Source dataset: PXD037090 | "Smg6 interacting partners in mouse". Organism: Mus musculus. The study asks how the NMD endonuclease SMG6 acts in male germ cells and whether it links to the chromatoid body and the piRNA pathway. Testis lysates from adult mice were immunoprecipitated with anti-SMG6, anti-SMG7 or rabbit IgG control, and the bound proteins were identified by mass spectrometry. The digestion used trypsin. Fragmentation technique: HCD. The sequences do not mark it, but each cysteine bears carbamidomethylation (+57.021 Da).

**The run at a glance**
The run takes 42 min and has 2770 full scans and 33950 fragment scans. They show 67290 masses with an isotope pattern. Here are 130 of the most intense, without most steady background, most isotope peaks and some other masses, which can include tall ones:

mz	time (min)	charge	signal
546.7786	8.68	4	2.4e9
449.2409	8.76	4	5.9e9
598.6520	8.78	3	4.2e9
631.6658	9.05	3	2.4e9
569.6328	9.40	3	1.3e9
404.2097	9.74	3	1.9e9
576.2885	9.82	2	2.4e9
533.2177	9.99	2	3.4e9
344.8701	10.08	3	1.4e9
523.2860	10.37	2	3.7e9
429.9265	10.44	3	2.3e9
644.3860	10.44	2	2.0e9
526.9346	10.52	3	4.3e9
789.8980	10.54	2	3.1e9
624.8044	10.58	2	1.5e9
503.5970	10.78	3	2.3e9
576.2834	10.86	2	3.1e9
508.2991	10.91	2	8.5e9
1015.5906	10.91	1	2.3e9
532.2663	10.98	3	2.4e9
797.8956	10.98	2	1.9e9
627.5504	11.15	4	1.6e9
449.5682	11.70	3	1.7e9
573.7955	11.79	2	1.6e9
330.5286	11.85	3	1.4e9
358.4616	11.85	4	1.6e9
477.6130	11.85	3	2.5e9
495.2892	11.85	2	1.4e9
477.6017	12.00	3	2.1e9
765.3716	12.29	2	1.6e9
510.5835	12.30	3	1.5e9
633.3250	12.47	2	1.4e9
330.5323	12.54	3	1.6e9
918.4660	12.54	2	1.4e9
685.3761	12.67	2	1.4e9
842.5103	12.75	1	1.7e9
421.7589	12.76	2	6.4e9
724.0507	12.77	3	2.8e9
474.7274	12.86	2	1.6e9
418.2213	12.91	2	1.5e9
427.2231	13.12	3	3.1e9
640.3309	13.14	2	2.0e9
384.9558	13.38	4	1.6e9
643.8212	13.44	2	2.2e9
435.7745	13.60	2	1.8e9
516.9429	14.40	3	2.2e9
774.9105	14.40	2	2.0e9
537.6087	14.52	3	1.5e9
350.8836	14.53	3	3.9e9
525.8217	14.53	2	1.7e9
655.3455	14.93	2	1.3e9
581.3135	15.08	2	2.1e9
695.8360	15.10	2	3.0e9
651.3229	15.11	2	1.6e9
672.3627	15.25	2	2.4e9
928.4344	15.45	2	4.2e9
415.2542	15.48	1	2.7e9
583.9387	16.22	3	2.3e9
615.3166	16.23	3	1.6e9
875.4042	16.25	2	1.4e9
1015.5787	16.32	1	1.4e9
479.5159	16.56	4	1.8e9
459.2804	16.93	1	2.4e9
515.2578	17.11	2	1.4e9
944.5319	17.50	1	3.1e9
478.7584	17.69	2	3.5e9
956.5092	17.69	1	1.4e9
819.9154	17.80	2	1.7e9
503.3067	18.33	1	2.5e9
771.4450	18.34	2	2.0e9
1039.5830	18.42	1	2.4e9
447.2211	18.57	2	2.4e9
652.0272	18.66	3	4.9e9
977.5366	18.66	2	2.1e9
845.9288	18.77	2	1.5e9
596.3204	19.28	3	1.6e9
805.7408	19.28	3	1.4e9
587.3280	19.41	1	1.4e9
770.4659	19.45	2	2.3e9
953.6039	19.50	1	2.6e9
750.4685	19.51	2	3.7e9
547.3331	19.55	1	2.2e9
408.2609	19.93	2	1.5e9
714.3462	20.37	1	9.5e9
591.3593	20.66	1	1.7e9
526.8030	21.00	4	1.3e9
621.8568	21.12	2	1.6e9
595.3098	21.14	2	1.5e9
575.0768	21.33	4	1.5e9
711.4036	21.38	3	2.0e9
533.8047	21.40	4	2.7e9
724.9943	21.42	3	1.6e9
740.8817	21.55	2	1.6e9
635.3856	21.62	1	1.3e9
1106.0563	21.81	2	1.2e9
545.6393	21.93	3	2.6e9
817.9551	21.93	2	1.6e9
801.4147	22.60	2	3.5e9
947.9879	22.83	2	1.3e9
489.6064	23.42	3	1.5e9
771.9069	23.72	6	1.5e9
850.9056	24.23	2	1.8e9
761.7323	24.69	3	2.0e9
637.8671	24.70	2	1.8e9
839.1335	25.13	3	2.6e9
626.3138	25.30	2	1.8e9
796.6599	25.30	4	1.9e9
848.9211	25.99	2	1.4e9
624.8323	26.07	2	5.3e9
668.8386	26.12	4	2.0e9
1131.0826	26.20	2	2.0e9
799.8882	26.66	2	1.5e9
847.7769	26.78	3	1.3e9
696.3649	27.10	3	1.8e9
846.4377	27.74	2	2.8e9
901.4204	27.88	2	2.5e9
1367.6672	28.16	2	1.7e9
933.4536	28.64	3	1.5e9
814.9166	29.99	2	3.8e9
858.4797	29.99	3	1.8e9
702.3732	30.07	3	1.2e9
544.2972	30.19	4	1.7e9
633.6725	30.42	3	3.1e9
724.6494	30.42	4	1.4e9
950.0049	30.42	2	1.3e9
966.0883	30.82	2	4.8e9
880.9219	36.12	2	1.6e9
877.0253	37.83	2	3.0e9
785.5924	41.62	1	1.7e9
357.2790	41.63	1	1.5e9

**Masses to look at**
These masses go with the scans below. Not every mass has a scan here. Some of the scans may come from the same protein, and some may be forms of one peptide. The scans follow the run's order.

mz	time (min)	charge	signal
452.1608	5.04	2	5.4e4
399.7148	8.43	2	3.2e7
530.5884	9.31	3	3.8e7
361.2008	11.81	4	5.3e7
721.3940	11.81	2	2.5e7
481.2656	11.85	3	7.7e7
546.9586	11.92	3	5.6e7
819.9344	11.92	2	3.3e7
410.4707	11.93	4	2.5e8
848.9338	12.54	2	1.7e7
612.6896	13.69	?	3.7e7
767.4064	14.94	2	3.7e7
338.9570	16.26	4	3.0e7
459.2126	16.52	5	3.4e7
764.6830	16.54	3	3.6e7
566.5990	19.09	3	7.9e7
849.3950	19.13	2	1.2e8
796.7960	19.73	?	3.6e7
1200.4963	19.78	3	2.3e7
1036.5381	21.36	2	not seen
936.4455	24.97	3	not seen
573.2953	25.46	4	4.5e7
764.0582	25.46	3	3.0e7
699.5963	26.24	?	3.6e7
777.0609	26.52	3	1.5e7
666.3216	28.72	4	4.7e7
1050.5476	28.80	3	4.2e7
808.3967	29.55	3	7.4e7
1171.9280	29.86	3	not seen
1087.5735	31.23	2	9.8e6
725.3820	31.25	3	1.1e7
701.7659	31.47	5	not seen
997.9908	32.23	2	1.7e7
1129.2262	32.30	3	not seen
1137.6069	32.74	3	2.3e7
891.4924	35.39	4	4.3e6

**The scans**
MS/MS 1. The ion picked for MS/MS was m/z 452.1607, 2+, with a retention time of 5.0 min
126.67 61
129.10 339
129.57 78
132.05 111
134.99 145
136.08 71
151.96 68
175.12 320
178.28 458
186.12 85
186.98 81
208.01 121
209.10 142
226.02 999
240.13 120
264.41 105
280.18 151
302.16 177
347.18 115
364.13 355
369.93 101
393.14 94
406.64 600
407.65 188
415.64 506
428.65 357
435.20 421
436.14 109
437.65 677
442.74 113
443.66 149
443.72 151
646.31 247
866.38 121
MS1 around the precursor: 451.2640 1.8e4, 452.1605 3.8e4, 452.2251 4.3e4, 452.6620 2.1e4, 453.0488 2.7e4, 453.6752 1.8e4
Assignments: no assignments
Leading candidate: unidentified

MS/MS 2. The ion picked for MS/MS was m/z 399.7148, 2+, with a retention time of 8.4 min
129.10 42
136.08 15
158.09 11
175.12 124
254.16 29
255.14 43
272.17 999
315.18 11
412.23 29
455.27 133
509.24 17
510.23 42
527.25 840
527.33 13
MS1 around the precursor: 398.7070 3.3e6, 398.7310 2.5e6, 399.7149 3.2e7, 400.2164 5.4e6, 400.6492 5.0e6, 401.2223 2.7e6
Assignments: 175.12: y1 +R, 272.17: y2 +P, 254.16: b2 +PR, 412.23: b4 +SA, 527.25: b5 +D, 158.09: y1-17, 255.14: y2-17, 509.24: b5-18, 510.23: b5-17, 315.18: internal RSA
Leading candidate: PRSADPR
Posterior probability: 55%

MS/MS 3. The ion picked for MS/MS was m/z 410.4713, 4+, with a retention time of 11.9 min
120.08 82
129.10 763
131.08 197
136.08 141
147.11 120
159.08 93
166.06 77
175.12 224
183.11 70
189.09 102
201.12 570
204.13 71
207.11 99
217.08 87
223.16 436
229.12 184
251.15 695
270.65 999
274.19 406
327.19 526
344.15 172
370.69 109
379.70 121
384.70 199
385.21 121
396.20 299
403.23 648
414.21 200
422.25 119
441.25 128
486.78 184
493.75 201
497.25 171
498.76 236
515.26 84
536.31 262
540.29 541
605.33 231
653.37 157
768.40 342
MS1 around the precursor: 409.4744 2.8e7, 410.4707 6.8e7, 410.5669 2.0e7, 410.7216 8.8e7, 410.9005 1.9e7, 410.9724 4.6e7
Assignments: 175.12: y1 +R, 274.19: y2 +V, 403.23: y3 +E, 540.29: y4 +H, 270.65: y4^2, 653.37: y5 +I, 327.19: y5^2, 768.40: y6 +D, 384.70: y6^2, 441.25: y7^2 +I, 498.76: y8^2 +D, 251.15: b2 +HL, 414.21: b3 +Y, 515.26: b4 +T, 379.70: b6^2 +KD, 493.75: b8^2 +ID, 396.20: b3-18, 497.25: b4-18, 370.69: b6-18^2, 223.16: a2, 201.12: internal DI-28, 229.12: internal DI, 344.15: internal DID, 136.08: imm. Y
Leading candidate: HLYTKDIDIHEVR
Posterior probability: 99%
Source protein: Heterogeneous nuclear ribonucleoprotein U (Hnrnpu, Q8VEK3)

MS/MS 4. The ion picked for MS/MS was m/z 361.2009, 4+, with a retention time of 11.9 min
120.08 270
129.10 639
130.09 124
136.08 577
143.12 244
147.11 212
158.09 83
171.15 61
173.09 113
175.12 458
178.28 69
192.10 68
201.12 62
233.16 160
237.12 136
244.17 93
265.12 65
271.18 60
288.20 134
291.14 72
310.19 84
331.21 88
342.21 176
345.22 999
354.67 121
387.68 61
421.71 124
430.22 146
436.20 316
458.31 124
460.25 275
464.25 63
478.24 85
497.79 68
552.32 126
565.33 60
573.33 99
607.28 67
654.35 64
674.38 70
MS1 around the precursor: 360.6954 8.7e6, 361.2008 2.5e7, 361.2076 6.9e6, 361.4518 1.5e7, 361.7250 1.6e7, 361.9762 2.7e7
Assignments: 175.12: y1 +R, 288.20: y2 +I, 345.22: y3 +G, 458.31: y4 +L, 265.12: b2 +YT, 387.68: b6^2, 158.09: y1-17, 271.18: y2-17, 237.12: a2, 136.08: imm. Y
Leading candidate: YTEHKDIPLGIR
Posterior probability: 99%
Source protein: Nuclear protein localization protein 4 homolog (Nploc4, P60670)

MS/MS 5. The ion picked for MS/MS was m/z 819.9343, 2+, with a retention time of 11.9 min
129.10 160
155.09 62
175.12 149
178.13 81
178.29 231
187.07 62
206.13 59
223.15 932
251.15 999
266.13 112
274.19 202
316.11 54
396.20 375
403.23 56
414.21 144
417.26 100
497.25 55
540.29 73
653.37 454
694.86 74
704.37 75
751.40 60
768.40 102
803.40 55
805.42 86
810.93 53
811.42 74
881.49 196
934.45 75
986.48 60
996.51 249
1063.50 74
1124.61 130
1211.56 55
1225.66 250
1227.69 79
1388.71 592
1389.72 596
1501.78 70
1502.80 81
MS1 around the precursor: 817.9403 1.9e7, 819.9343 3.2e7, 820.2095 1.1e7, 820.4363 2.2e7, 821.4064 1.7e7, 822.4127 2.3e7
The same neutral mass as scan 3, at another charge and at about the same time. Recurring here: that scan's b2, b3, y1, y2, y3, y4, y5 and y6.
Assignments: 175.12: y1 +R, 274.19: y2 +V, 403.23: y3 +E, 540.29: y4 +H, 653.37: y5 +I, 768.40: y6 +D, 881.49: y7 +I, 996.51: y8 +D, 1124.61: y9 +K, 1225.66: y10 +T, 1388.71: y11 +Y, 694.86: y11^2, 751.40: y12^2 +L, 251.15: b2 +HL, 414.21: b3 +Y, 986.48: b8, 396.20: b3-18, 497.25: b4-18, 223.15: a2, 810.93: p-18^2, 811.42: p-17^2, 1389.72: y11 M+1
Leading candidate: HLYTKDIDIHEVR
Posterior probability: 99%
Source protein: Heterogeneous nuclear ribonucleoprotein U (Hnrnpu, Q8VEK3)
Likely interfering peptide: LGEEFEETTADNRK [z=2] - 417.26: y3, 704.37: y6, 934.45: y8, 1063.50: y9

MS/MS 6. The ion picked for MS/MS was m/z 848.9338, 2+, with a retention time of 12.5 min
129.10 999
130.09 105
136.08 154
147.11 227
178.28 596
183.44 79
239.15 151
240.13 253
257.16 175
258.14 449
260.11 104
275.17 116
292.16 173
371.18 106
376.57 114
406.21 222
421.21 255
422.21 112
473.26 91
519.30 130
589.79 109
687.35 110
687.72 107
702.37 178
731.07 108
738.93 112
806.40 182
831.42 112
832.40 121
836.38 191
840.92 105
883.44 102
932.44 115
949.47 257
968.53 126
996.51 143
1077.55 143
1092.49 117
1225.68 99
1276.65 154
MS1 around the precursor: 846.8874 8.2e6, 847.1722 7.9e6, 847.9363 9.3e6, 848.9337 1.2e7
Assignments: 147.11: y1 +K, 275.17: y2 +Q, 406.21: y3 +M, 519.30: y4 +L, 836.38: y7 +SDD, 949.47: y8 +I, 1077.55: y9 +K, 1276.65: y11 +AQ, 292.16: b2 +YK, 421.21: b3 +E, 589.79: b10^2, 129.10: y1-18, 130.09: y1-17, 257.16: y2-18, 258.14: y2-17, 932.44: y8-17, 136.08: imm. Y
Leading candidate: YKEAQKISDDLMQK
Posterior probability: 99%
Source protein: 26S proteasome non-ATPase regulatory subunit 3 (Psmd3, P14685)

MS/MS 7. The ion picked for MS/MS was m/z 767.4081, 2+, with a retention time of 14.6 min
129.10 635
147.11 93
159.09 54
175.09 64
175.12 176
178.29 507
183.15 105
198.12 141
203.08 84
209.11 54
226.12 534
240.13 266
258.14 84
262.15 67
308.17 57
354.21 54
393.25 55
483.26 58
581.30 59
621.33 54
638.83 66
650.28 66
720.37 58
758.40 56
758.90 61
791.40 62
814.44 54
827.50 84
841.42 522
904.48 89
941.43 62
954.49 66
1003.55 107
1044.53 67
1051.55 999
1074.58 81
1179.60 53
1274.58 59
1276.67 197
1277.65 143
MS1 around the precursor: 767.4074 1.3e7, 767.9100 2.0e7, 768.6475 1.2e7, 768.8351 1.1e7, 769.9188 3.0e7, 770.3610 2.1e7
Assignments: 175.12: y1 +R, 262.15: y2 +S, 581.30: y5 +VYG, 841.42: y7 +PY, 954.49: y8 +I, 1051.55: y9 +P, 1179.60: y10 +Q, 1276.67: y11 +P, 638.83: y11^2, 258.14: b2 +EK, 483.26: b4 +PQ, 240.13: b2-18, 758.40: p-18^2, 758.90: p-17^2, 198.12: internal PQ-28, 226.12: internal PQ, 354.21: internal KPQ
Leading candidate: EKPQPIPYVYGSR
Posterior probability: 98%
Source protein: Glucose-6-phosphate 1-dehydrogenase X (G6pdx, Q00612)

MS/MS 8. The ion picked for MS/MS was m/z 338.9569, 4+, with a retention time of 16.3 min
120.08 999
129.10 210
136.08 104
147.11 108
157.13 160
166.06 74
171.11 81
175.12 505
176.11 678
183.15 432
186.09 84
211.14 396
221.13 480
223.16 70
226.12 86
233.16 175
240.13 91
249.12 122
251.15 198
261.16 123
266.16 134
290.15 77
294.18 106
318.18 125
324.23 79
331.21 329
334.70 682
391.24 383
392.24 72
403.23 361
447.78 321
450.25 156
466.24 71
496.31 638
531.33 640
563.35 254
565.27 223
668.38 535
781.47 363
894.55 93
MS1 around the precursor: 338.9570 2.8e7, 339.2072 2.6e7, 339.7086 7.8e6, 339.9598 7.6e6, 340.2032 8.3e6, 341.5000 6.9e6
Assignments: 175.12: y1 +R, 290.15: y2 +D, 403.23: y3 +I, 531.33: y4 +K, 668.38: y5 +H, 334.70: y5^2, 781.47: y6 +L, 391.24: y6^2, 894.55: y7 +L, 447.78: y7^2, 496.31: y8^2 +P, 331.21: y8^3, 261.16: b2 +IF, 233.16: a2, 183.15: internal PL-28, 211.14: internal PL, 221.13: internal FT-28, 223.16: internal LH-28, 249.12: internal FT, 251.15: internal LH, 266.16: internal HK, 324.23: internal PLL, 120.08: imm. F
Leading candidate: IFTPLLHKIDR
Posterior probability: 99%
Source protein: Glucose-6-phosphate 1-dehydrogenase X (G6pdx, Q00612)

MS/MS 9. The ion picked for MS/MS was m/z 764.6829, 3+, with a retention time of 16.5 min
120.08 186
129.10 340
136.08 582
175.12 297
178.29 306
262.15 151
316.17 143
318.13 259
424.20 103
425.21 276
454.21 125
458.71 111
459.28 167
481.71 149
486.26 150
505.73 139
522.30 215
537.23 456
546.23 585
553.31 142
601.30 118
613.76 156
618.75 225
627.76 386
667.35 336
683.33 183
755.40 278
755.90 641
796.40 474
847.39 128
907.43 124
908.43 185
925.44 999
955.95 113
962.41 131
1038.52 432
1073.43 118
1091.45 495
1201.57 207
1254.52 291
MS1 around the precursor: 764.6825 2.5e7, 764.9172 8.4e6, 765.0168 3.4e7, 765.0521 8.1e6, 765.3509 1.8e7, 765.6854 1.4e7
Assignments: 175.12: y1 +R, 262.15: y2 +S, 425.21: y3 +Y, 553.31: y4 +K, 667.35: y5 +N, 796.40: y6 +E, 925.44: y7 +E, 1038.52: y8 +I, 1201.57: y9 +Y, 601.30: y9^2, 955.95: y15^2, 683.33: y16^3 +H, 962.41: b8, 481.71: b8^2, 1091.45: b9 +E, 546.23: b9^2, 1254.52: b10 +Y, 627.76: b10^2, 907.43: y7-18, 454.21: y7-18^2, 318.13: b6-17^2, 1073.43: b9-18, 537.23: b9-18^2, 618.75: b10-18^2, 120.08: imm. F, 136.08: imm. Y
Leading candidate: EDHGRGYFEYIEENKYSR
Posterior probability: 99%
Source protein: Heterogeneous nuclear ribonucleoprotein U (Hnrnpu, Q8VEK3)

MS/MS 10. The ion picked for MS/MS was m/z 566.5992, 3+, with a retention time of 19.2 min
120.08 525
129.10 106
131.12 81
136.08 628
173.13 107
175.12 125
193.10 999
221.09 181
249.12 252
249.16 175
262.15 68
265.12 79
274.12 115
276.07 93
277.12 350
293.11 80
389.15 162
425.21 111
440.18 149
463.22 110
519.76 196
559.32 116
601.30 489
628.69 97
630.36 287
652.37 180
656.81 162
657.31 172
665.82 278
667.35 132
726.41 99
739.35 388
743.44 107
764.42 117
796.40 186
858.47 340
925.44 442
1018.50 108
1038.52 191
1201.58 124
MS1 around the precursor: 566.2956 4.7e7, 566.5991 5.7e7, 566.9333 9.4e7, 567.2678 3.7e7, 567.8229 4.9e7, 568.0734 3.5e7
Compared with scan 9, the neutral mass is about 594.25 Da lighter. Shared peaks include that scan's y2, y3, y5, y6, y7, y8, y9 and y9^2.
Assignments: 175.12: y1 +R, 262.15: y2 +S, 425.21: y3 +Y, 667.35: y5 +NK, 796.40: y6 +E, 925.44: y7 +E, 463.22: y7^2, 1038.52: y8 +I, 519.76: y8^2, 1201.58: y9 +Y, 601.30: y9^2, 665.82: y10^2 +E, 739.35: y11^2 +F, 221.09: b2 +GY, 656.81: y10-18^2, 657.31: y10-17^2, 193.10: a2, 249.12: internal FE-28, 265.12: internal EY-28, 277.12: internal FE, 293.11: internal EY, 440.18: internal YFE, 120.08: imm. F, 136.08: imm. Y
Leading candidate: GYFEYIEENKYSR
Posterior probability: 99%
Source protein: Heterogeneous nuclear ribonucleoprotein U (Hnrnpu, Q8VEK3)

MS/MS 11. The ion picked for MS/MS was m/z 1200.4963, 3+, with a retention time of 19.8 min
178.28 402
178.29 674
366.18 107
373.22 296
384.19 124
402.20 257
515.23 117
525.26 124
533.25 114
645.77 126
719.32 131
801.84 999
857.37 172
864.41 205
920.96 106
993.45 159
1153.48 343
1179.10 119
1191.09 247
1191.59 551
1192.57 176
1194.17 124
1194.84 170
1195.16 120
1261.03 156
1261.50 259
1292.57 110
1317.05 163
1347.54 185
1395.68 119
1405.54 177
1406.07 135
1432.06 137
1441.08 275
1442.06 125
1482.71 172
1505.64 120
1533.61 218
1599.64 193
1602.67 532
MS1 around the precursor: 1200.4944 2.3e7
Assignments: 373.22: y3 +PRT, 864.41: y7, 993.45: y8 +E, 1153.48: y9 +C, 645.77: y10^2 +H, 1347.54: y11 +G, 1505.64: y13 +GT, 1602.67: y14 +P, 801.84: y14^2, 1261.03: y21^2, 1533.61: y25^2, 402.20: b5, 533.25: b6 +M, 719.32: b7 +W, 857.37: y15-17^2, 1432.06: y24-17^2, 384.19: b5-18, 515.23: b6-18, 1194.17: p-18^3
Leading candidate: AATSAMWACQHCTFMNQPGTGHCEMCSLPRT isolated at M+1
Posterior probability: 50%
Competing matches: AATSAMWACQHCTFMN[Deamidated]QPGTGHCEMCSLPRT (20%); AATSAMWACQHCTFMNQ[Deamidated]PGTGHCEMCSLPRT (15%)
Source protein: Nuclear protein localization protein 4 homolog (Nploc4, P60670)

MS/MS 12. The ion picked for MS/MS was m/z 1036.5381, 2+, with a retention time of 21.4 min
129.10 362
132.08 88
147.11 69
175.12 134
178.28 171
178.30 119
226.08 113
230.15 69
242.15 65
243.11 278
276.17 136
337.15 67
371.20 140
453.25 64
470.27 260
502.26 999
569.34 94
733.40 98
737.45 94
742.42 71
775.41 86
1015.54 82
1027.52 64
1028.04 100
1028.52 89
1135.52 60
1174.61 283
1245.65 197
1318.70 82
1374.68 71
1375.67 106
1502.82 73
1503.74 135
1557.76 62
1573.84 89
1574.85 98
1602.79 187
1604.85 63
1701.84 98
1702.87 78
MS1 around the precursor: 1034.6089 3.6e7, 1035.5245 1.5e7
Assignments: 175.12: y1 +R, 276.17: y2 +T, 502.26: y4 +PE, 1174.61: y10, 1245.65: y11 +A, 1374.68: y12 +E, 1503.74: y13 +E, 1602.79: y14 +V, 243.11: b2 +NQ, 371.20: b3 +K, 470.27: b4 +V, 569.34: b5 +V, 226.08: b2-17, 453.25: b4-17, 1027.52: p-18^2
Leading candidate: NQKVVEEAPSIFLDPETR
Posterior probability: 99%
Source protein: Propionyl-CoA carboxylase alpha chain, mitochondrial (Pcca, Q91ZA3)

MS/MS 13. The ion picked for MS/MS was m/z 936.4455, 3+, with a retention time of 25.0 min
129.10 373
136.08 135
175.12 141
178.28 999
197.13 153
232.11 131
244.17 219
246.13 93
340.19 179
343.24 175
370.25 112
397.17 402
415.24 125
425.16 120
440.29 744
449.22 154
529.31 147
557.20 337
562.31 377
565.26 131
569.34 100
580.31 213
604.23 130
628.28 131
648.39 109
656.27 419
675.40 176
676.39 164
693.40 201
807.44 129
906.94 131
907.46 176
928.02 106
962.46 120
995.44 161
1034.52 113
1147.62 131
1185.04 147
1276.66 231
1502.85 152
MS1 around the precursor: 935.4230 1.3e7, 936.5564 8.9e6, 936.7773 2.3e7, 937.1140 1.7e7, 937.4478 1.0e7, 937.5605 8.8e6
Assignments: 343.24: y3 +PVK, 440.29: y4 +P, 569.34: y5 +E, 906.94: y15^2, 397.17: b3 +CVH, 557.20: b4 +C, 656.27: b5 +V, 995.44: b8 +PLE, 129.10: y1-18, 962.46: y16-18^2, 232.11: a2, 340.19: internal PLE, 604.23: internal PFDED, 136.08: imm. Y
Leading candidate: CVHCVPLEPFDEDYLNHLEPPVK
Posterior probability: 90%
Source protein: Nuclear protein localization protein 4 homolog (Nploc4, P60670)

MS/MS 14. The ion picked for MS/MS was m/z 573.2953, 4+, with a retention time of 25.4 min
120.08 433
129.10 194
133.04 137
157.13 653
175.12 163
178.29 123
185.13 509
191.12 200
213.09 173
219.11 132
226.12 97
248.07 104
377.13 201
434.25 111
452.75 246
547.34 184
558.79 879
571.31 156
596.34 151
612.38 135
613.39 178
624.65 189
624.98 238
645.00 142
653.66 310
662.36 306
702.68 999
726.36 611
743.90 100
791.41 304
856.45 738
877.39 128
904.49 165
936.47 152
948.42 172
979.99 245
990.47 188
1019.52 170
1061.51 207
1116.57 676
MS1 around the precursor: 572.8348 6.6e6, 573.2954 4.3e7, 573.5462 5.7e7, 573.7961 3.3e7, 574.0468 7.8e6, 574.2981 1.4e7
Assignments: 175.12: y1 +R, 434.25: y3 +MK, 547.34: y4 +L, 662.36: y5 +D, 791.41: y6 +E, 904.49: y7 +L, 452.75: y7^2, 1019.52: y8 +D, 1116.57: y9 +P, 558.79: y9^2, 743.90: y12^2 +KEL, 856.45: y14^2 +PQ, 571.31: y14^3, 936.47: y15^2 +C, 624.65: y15^3, 979.99: y16^2 +S, 653.66: y16^3, 702.68: y17^3 +F, 726.36: y18^3 +A, 185.13: b2 +IA, 1061.51: b9, 157.13: a2, 191.12: internal AF-28, 213.09: internal PD, 219.11: internal AF, 226.12: internal PQ, 248.07: internal SC, 596.34: internal PQKEL, 120.08: imm. F, 133.04: imm. C(cam), 624.98: y15^3 M+1
Leading candidate: IAFSCPQKELPDLEDLMKR
Posterior probability: 99%
Source protein: Glyoxalase domain-containing protein 4 (Glod4, Q9CPV4)

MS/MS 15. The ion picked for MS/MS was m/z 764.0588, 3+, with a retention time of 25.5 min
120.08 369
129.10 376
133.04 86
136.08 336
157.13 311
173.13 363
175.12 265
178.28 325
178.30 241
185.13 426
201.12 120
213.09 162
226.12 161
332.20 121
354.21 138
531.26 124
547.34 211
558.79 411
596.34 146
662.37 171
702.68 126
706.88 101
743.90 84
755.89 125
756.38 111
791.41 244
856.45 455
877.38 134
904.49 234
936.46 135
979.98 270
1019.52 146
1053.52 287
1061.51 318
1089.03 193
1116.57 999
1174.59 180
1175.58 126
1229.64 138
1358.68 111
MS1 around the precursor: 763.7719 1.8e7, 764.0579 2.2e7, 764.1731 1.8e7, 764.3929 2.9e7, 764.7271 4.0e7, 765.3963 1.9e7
The same neutral mass as scan 14, in a different charge state and at about the same time. The peaks in common include that scan's y8, y9, y9^2, y12^2, y14^2, y15^2, y16^2 and y17^3.
Assignments: 175.12: y1 +R, 547.34: y4 +LMK, 662.37: y5 +D, 791.41: y6 +E, 904.49: y7 +L, 1019.52: y8 +D, 1116.57: y9 +P, 558.79: y9^2, 1229.64: y10 +L, 1358.68: y11 +E, 743.90: y12^2 +K, 856.45: y14^2 +PQ, 936.46: y15^2 +C, 979.98: y16^2 +S, 1053.52: y17^2 +F, 702.68: y17^3, 1089.03: y18^2 +A, 185.13: b2 +IA, 332.20: b3 +F, 1061.51: b9, 531.26: b9^2, 1174.59: b10 +L, 157.13: a2, 213.09: internal PD, 226.12: internal PQ, 354.21: internal PQK, 596.34: internal PQKEL, 120.08: imm. F, 133.04: imm. C(cam)
Leading candidate: IAFSCPQKELPDLEDLMKR
Posterior probability: 99%
Source protein: Glyoxalase domain-containing protein 4 (Glod4, Q9CPV4)

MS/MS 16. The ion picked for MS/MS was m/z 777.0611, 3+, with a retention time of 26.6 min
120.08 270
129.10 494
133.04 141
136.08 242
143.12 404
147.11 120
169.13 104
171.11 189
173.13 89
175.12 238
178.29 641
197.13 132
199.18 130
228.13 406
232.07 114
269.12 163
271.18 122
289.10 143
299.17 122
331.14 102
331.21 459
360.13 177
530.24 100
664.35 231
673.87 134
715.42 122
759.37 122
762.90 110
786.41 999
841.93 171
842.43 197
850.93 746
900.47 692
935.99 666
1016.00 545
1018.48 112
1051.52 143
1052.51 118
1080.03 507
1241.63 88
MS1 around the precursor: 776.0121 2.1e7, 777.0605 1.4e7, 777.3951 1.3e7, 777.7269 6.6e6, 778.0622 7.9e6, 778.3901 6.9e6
Assignments: 175.12: y1 +R, 331.21: y3 +GV, 715.42: y6 +RLD, 786.41: y14^2, 850.93: y15^2 +E, 900.47: y16^2 +V, 935.99: y17^2 +A, 1016.00: y18^2 +C, 1051.52: y19^2 +A, 1080.03: y20^2 +G, 171.11: b2 +AV, 228.13: b3 +G, 299.17: b4 +A, 530.24: b6 +CA, 841.93: y15-18^2, 143.12: a2, 271.18: a4, 232.07: internal AC, 289.10: internal GAC, 331.14: internal CAV, 360.13: internal GACA, 133.04: imm. C(cam), 842.43: y15-18^2 M+1
Leading candidate: AVGACAVEPESMAIIDRLDGVR
Posterior probability: 90%
Source protein: Outer dynein arm-docking complex subunit 2 (Odad2, B2RY50)

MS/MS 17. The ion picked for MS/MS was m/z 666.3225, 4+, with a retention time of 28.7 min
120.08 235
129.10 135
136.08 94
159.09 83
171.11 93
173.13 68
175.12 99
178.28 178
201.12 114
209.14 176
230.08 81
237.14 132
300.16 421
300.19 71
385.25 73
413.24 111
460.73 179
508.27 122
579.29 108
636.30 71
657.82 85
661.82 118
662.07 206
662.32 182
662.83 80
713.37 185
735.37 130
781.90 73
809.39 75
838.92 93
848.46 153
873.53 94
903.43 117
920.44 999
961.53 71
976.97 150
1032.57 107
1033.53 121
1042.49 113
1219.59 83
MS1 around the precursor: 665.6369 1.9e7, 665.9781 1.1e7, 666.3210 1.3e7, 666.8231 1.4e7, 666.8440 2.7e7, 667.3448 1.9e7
Assignments: 175.12: y1 +R, 508.27: y3 +FW, 713.37: y11^2, 781.90: y12^2 +H, 838.92: y13^2 +N, 903.43: y14^2 +E, 976.97: y15^2 +F, 1042.49: y16^2 +M, 809.39: y19^3 +DNI, 237.14: b2 +HV, 579.29: b5 +DNI, 209.14: a2, 661.82: p-18^4, 662.07: p-17^4, 120.08: imm. F, 159.09: imm. W, 662.32: p-17^4 M+1
Leading candidate: HVDNIMFENHTVADRFLDFWR
Posterior probability: 90%
Source protein: Nuclear protein localization protein 4 homolog (Nploc4, P60670)

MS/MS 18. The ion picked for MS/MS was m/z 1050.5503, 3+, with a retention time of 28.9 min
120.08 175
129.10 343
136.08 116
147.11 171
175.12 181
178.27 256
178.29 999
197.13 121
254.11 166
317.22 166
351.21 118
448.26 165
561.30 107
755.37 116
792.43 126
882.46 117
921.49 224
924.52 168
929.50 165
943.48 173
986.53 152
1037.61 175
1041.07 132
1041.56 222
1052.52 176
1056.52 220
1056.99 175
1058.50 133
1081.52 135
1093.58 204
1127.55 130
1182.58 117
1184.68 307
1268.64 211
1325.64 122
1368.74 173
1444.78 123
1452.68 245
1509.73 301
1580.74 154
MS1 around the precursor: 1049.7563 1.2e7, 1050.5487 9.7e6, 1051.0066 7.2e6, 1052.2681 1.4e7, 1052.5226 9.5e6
Assignments: 147.11: y1 +K, 317.22: y3 +GL, 792.43: y8, 921.49: y9 +E, 1052.52: y10 +M, 1452.68: y14, 1509.73: y15 +G, 755.37: y15^2, 1580.74: y16 +A, 1056.52: y21^2, 924.52: b8, 1037.61: b9 +L, 1184.68: b10 +F, 1368.74: b12 +PS, 129.10: y1-18, 120.08: imm. F
Leading candidate: IKHGDLLFLFPSSLAGPSSEMETSTSVGLK isolated at M+1
Posterior probability: 90%
Source protein: Nuclear protein localization protein 4 homolog (Nploc4, P60670)

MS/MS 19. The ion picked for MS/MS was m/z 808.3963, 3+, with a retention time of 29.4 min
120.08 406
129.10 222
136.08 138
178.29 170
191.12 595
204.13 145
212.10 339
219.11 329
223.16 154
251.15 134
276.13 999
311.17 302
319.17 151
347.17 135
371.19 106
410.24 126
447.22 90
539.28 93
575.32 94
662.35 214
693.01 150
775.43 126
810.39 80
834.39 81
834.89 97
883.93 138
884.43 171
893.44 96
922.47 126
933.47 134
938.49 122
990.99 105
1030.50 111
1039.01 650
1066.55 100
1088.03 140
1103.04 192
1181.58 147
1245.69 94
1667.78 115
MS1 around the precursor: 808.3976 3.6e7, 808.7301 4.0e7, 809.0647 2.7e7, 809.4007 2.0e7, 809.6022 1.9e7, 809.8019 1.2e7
Assignments: 204.13: y2 +GK, 447.22: y4 +QD, 575.32: y5 +K, 662.35: y6 +S, 775.43: y7 +L, 938.49: y8 +Y, 1066.55: y9 +Q, 1181.58: y10 +D, 1667.78: y14, 834.39: y14^2, 883.93: y15^2 +V, 933.47: y16^2 +V, 1039.01: y18^2 +PN, 1103.04: y20^2 +GA, 219.11: b2 +AF, 276.13: b3 +G, 347.17: b4 +A, 129.10: y1-18, 1030.50: y18-17^2, 191.12: a2, 212.10: internal PN, 311.17: internal PNV, 410.24: internal PNVV, 539.28: internal PNVVE, 120.08: imm. F, 136.08: imm. Y, 834.89: y14^2 M+1, 884.43: y15^2 M+1
Leading candidate: AFGAPNVVEDEIDQYLSKQDGK
Posterior probability: 99%
Source protein: Nuclear protein localization protein 4 homolog (Nploc4, P60670)

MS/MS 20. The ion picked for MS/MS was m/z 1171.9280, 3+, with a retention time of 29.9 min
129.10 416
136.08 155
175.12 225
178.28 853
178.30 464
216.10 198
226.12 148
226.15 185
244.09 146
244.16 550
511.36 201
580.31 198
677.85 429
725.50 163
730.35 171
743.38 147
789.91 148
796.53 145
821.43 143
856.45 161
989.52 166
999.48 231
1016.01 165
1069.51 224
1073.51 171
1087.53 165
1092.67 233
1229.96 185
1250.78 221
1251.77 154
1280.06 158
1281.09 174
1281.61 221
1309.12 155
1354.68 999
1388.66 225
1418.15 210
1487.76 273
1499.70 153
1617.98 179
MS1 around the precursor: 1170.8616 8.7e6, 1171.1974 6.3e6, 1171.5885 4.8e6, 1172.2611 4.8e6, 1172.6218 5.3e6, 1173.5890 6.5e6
Assignments: 175.12: y1 +R, 821.43: y9, 1087.53: y11 +HE, 1354.68: y14 +PGL, 677.85: y14^2, 730.35: b6, 1069.51: y11-18, 216.10: internal GSA
Leading candidate: KSEQWATIEQLCSTVGVQLPGLHEFGAVGGSAR isolated at M+1
Posterior probability: 60%
Source protein: Nuclear protein localization protein 4 homolog (Nploc4, P60670), if the peptide is right

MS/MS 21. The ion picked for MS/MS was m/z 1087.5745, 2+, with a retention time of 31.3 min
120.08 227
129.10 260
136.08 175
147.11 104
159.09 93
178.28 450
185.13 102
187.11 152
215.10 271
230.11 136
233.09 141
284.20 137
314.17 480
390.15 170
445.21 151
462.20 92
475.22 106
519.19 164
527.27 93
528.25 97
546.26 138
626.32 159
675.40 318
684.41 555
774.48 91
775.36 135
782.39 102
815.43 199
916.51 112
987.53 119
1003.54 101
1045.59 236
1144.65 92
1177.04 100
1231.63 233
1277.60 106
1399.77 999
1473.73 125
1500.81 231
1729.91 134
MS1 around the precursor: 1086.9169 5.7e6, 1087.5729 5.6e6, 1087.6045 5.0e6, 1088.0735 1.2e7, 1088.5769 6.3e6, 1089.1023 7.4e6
Assignments: 147.11: y1 +K, 684.41: y6, 1003.54: y9 +GFD, 1231.63: y11 +LD, 1473.73: y13 +NQ, 233.09: b2 +TM, 475.22: b4 +LE, 815.43: b7 +LIN, 129.10: y1-18, 120.08: imm. F
Leading candidate: TMLELINQLDGFDPRGNIK
Posterior probability: 90%
Source protein: 26S proteasome regulatory subunit 7 (Psmc2, P46471)

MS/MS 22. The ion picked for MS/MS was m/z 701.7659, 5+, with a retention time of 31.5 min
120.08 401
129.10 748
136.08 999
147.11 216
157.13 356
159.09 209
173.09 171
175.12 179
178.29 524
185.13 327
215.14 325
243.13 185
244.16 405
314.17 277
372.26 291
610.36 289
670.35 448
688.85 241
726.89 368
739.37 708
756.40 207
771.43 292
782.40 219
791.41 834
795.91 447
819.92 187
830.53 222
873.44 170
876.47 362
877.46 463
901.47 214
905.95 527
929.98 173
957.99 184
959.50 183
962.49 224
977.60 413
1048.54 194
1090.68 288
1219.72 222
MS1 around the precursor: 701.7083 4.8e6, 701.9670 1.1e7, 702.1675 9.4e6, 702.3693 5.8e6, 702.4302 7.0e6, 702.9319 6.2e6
Assignments: 147.11: y1 +K, 244.16: y2 +P, 372.26: y3 +K, 901.47: y7, 1048.54: y8 +F, 688.85: y11^2 +AEQ, 739.37: y12^2 +T, 795.91: y13^2 +L, 905.95: y15^2 +GY, 962.49: y16^2 +L, 173.09: b2 +TA, 670.35: b13^2, 726.89: b14^2 +I, 791.41: b15^2 +E, 876.47: b17^2 +LG, 957.99: b18^2 +Y, 129.10: y1-18, 782.40: b15-18^2, 157.13: internal AI-28, 185.13: internal AI, 215.14: internal TL, 243.13: internal IE, 314.17: internal AIE, 120.08: imm. F, 136.08: imm. Y, 159.09: imm. W
Leading candidate: TAHKNGSTLKETAIELGYLTAEQFDEWVKPK
Posterior probability: 90%
Source protein: Fumarate hydratase, mitochondrial (Fh, P97807)

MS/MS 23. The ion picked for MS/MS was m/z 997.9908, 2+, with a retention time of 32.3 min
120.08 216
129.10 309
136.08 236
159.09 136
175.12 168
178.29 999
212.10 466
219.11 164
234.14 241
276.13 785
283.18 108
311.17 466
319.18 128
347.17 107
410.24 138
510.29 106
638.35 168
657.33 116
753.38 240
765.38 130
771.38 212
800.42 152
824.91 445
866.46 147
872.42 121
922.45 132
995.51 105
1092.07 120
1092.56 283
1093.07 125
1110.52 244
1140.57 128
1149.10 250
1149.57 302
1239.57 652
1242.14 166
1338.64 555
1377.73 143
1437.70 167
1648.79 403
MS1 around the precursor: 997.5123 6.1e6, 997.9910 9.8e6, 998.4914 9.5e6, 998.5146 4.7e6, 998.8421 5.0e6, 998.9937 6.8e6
Against scan 19, this peptide measures about 428.20 Da lighter. The peaks in common include that scan's b2, b3 and b4. Shifted by that mass: that scan's y6 to 234.14 (y2 here), y8 to 510.29 (y4 here), y9 to 638.35 (y5 here), y10 to 753.38 (y6 here), y14 to 1239.57 (y10 here).
Assignments: 234.14: y2 +SK, 510.29: y4 +YL, 638.35: y5 +Q, 753.38: y6 +D, 866.46: y7 +I, 995.51: y8 +E, 1110.52: y9 +D, 1239.57: y10 +E, 1338.64: y11 +V, 1437.70: y12 +V, 1648.79: y14 +PN, 824.91: y14^2, 219.11: b2 +AF, 276.13: b3 +G, 347.17: b4 +A, 657.33: b7 +PNV, 129.10: y1-18, 319.18: a4, 212.10: internal PN, 311.17: internal PNV, 410.24: internal PNVV, 120.08: imm. F, 136.08: imm. Y
Leading candidate: AFGAPNVVEDEIDQYLSK
Posterior probability: 99%
Source protein: Nuclear protein localization protein 4 homolog (Nploc4, P60670)

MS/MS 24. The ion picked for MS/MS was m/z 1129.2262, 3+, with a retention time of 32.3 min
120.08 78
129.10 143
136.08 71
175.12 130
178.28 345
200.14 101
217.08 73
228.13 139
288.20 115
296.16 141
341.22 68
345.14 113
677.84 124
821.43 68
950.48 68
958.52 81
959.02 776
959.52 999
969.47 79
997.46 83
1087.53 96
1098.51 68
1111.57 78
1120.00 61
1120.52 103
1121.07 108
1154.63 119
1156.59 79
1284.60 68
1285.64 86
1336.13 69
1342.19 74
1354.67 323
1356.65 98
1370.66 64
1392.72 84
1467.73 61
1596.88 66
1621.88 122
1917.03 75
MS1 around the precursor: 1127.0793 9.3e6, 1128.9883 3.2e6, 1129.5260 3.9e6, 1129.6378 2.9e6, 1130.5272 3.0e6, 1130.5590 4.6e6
Assignments: 175.12: y1 +R, 821.43: y9, 950.48: y10 +E, 1087.53: y11 +H, 1354.67: y14 +PGL, 677.84: y14^2, 1156.59: y23^2, 1285.64: y25^2 +EQ[Deamidated], 1342.19: y26^2 +I, 1392.72: y27^2 +T, 217.08: b2 +SE, 345.14: b3 +Q, 1356.65: b24^2, 228.13: internal GAV, 341.22: internal VQL, 120.08: imm. F
Leading candidate: SEQWATIEQ[Deamidated]LCSTVGVQLPGLHEFGAVGGSAR
Posterior probability: 65%
Competing matches: SEQWATIEQLCSTVGVQLPGLHEFGAVGGSAR isolated at M+1 (20%); SEQWATIEQLCSTVGVQ[Deamidated]LPGLHEFGAVGGSAR (5%)
Source protein: Nuclear protein localization protein 4 homolog (Nploc4, P60670)

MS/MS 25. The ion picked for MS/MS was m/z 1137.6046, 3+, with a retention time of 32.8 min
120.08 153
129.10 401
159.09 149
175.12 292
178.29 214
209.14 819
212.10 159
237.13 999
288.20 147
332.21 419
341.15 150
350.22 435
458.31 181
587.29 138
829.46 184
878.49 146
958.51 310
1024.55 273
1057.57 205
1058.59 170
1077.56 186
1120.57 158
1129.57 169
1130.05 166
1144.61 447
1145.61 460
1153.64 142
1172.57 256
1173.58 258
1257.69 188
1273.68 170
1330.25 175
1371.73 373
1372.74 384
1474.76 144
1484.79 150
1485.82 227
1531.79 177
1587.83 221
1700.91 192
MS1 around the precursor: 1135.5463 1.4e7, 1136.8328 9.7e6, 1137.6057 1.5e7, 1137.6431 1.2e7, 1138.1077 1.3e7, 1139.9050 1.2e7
Assignments: 175.12: y1 +R, 288.20: y2 +L, 458.31: y4 +GI, 829.46: y7 +NAW, 958.51: y8 +E, 1057.57: y9 +V, 1144.61: y10 +S, 1257.69: y11 +L, 1371.73: y12 +N, 1129.57: y20^2, 1474.76: y26^2, 1587.83: y28^2 +IL, 237.13: b2 +HV, 350.22: b3 +I, 1153.64: b10, 1077.56: b19^2, 1120.57: y20-18^2, 332.21: b3-18, 209.14: a2, 212.10: internal PN, 341.15: internal PNE, 120.08: imm. F, 159.09: imm. W, 1145.61: y10 M+1, 1372.74: y12 M+1
Leading candidate: HVILGTQQ[Deamidated]FKPNEFASQINLSVENAWGILR
Posterior probability: 30%
Competing matches: HVILGTQ[Deamidated]QFKPNEFASQINLSVENAWGILR (30%); HVILGTQQFKPNEFASQIN[Deamidated]LSVENAWGILR (15%)
Source protein: Eukaryotic translation initiation factor 3 subunit D (Eif3d, O70194), if the peptide is right

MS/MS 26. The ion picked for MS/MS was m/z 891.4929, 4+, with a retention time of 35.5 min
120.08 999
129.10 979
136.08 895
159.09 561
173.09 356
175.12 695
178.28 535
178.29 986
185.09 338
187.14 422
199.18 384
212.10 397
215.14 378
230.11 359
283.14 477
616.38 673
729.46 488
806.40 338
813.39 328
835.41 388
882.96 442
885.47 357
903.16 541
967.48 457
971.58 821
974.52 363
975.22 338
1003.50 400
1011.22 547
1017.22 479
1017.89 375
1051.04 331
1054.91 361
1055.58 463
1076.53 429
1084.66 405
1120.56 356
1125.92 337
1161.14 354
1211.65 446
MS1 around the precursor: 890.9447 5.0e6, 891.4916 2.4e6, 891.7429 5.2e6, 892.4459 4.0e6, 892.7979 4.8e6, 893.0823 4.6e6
Assignments: 175.12: y1 +R, 616.38: y5, 729.46: y6 +L, 971.58: y8 +EL, 1084.66: y9 +L, 173.09: b2 +AT, 283.14: b3-18
Leading candidate: ATQTLQTLGEAQSKGEHQKELSILELLNTLLR
Posterior probability: 60%
Source protein: Myb-binding protein 1A (Mybbp1a, Q7TPV4), if the peptide is right

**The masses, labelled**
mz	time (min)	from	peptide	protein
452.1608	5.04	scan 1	unlabelled	-
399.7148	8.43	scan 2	PRSADPR (uncertain)	-
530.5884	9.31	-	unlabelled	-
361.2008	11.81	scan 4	YTEHKDIPLGIR	Nploc4
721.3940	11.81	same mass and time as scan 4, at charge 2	YTEHKDIPLGIR	Nploc4
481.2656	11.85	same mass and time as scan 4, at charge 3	YTEHKDIPLGIR	Nploc4
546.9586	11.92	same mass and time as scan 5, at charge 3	HLYTKDIDIHEVR	Hnrnpu
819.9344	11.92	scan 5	HLYTKDIDIHEVR	Hnrnpu
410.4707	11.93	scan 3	HLYTKDIDIHEVR	Hnrnpu
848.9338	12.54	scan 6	YKEAQKISDDLMQK	Psmd3
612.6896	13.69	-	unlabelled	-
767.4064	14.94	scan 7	EKPQPIPYVYGSR	G6pdx
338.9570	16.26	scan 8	IFTPLLHKIDR	G6pdx
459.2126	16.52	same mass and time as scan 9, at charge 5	EDHGRGYFEYIEENKYSR	Hnrnpu
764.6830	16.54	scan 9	EDHGRGYFEYIEENKYSR	Hnrnpu
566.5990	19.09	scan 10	GYFEYIEENKYSR	Hnrnpu
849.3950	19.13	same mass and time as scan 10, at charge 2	GYFEYIEENKYSR	Hnrnpu
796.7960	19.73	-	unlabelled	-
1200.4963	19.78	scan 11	AATSAMWACQHCTFMNQPGTGHCEMCSLPRT isolated at M+1 (uncertain)	Nploc4
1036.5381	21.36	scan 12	NQKVVEEAPSIFLDPETR	Pcca
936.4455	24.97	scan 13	CVHCVPLEPFDEDYLNHLEPPVK	Nploc4
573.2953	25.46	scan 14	IAFSCPQKELPDLEDLMKR	Glod4
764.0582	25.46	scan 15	IAFSCPQKELPDLEDLMKR	Glod4
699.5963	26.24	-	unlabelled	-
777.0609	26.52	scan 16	AVGACAVEPESMAIIDRLDGVR	Odad2
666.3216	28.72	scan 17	HVDNIMFENHTVADRFLDFWR	Nploc4
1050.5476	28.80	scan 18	IKHGDLLFLFPSSLAGPSSEMETSTSVGLK isolated at M+1	Nploc4
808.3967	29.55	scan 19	AFGAPNVVEDEIDQYLSKQDGK	Nploc4
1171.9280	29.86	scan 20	KSEQWATIEQLCSTVGVQLPGLHEFGAVGGSAR isolated at M+1 (uncertain)	Nploc4, if the peptide is right
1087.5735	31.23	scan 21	TMLELINQLDGFDPRGNIK	Psmc2
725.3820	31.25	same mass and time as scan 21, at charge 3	TMLELINQLDGFDPRGNIK	Psmc2
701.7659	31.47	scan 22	TAHKNGSTLKETAIELGYLTAEQFDEWVKPK	Fh
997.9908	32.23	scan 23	AFGAPNVVEDEIDQYLSK	Nploc4
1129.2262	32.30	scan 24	SEQWATIEQ[Deamidated]LCSTVGVQLPGLHEFGAVGGSAR (modification uncertain)	Nploc4
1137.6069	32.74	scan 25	HVILGTQQ[Deamidated]FKPNEFASQINLSVENAWGILR (only a guess)	Eif3d, if the peptide is right
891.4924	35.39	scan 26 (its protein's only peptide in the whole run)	ATQTLQTLGEAQSKGEHQKELSILELLNTLLR (uncertain)	Mybbp1a, if the peptide is right (rests on one peptide)

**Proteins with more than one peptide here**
- Scans 3, 5, 9 and 10: 3 peptides of Heterogeneous nuclear ribonucleoprotein U (Hnrnpu, Q8VEK3). These scans cover residues 227-244 and 324-336 of its 800 residues.
- Scans 4, 11, 13, 17, 18, 19, 23 and 24: 8 peptides of Nuclear protein localization protein 4 homolog (Nploc4, P60670). These scans cover residues 69-120, 138-160, 222-242, 256-267 and 546-608 of its 608 residues. Scan 20 may belong here too.
- Scans 7 and 8: 2 peptides of Glucose-6-phosphate 1-dehydrogenase X (G6pdx, Q00612). These scans cover residues 464-487 of its 515 residues.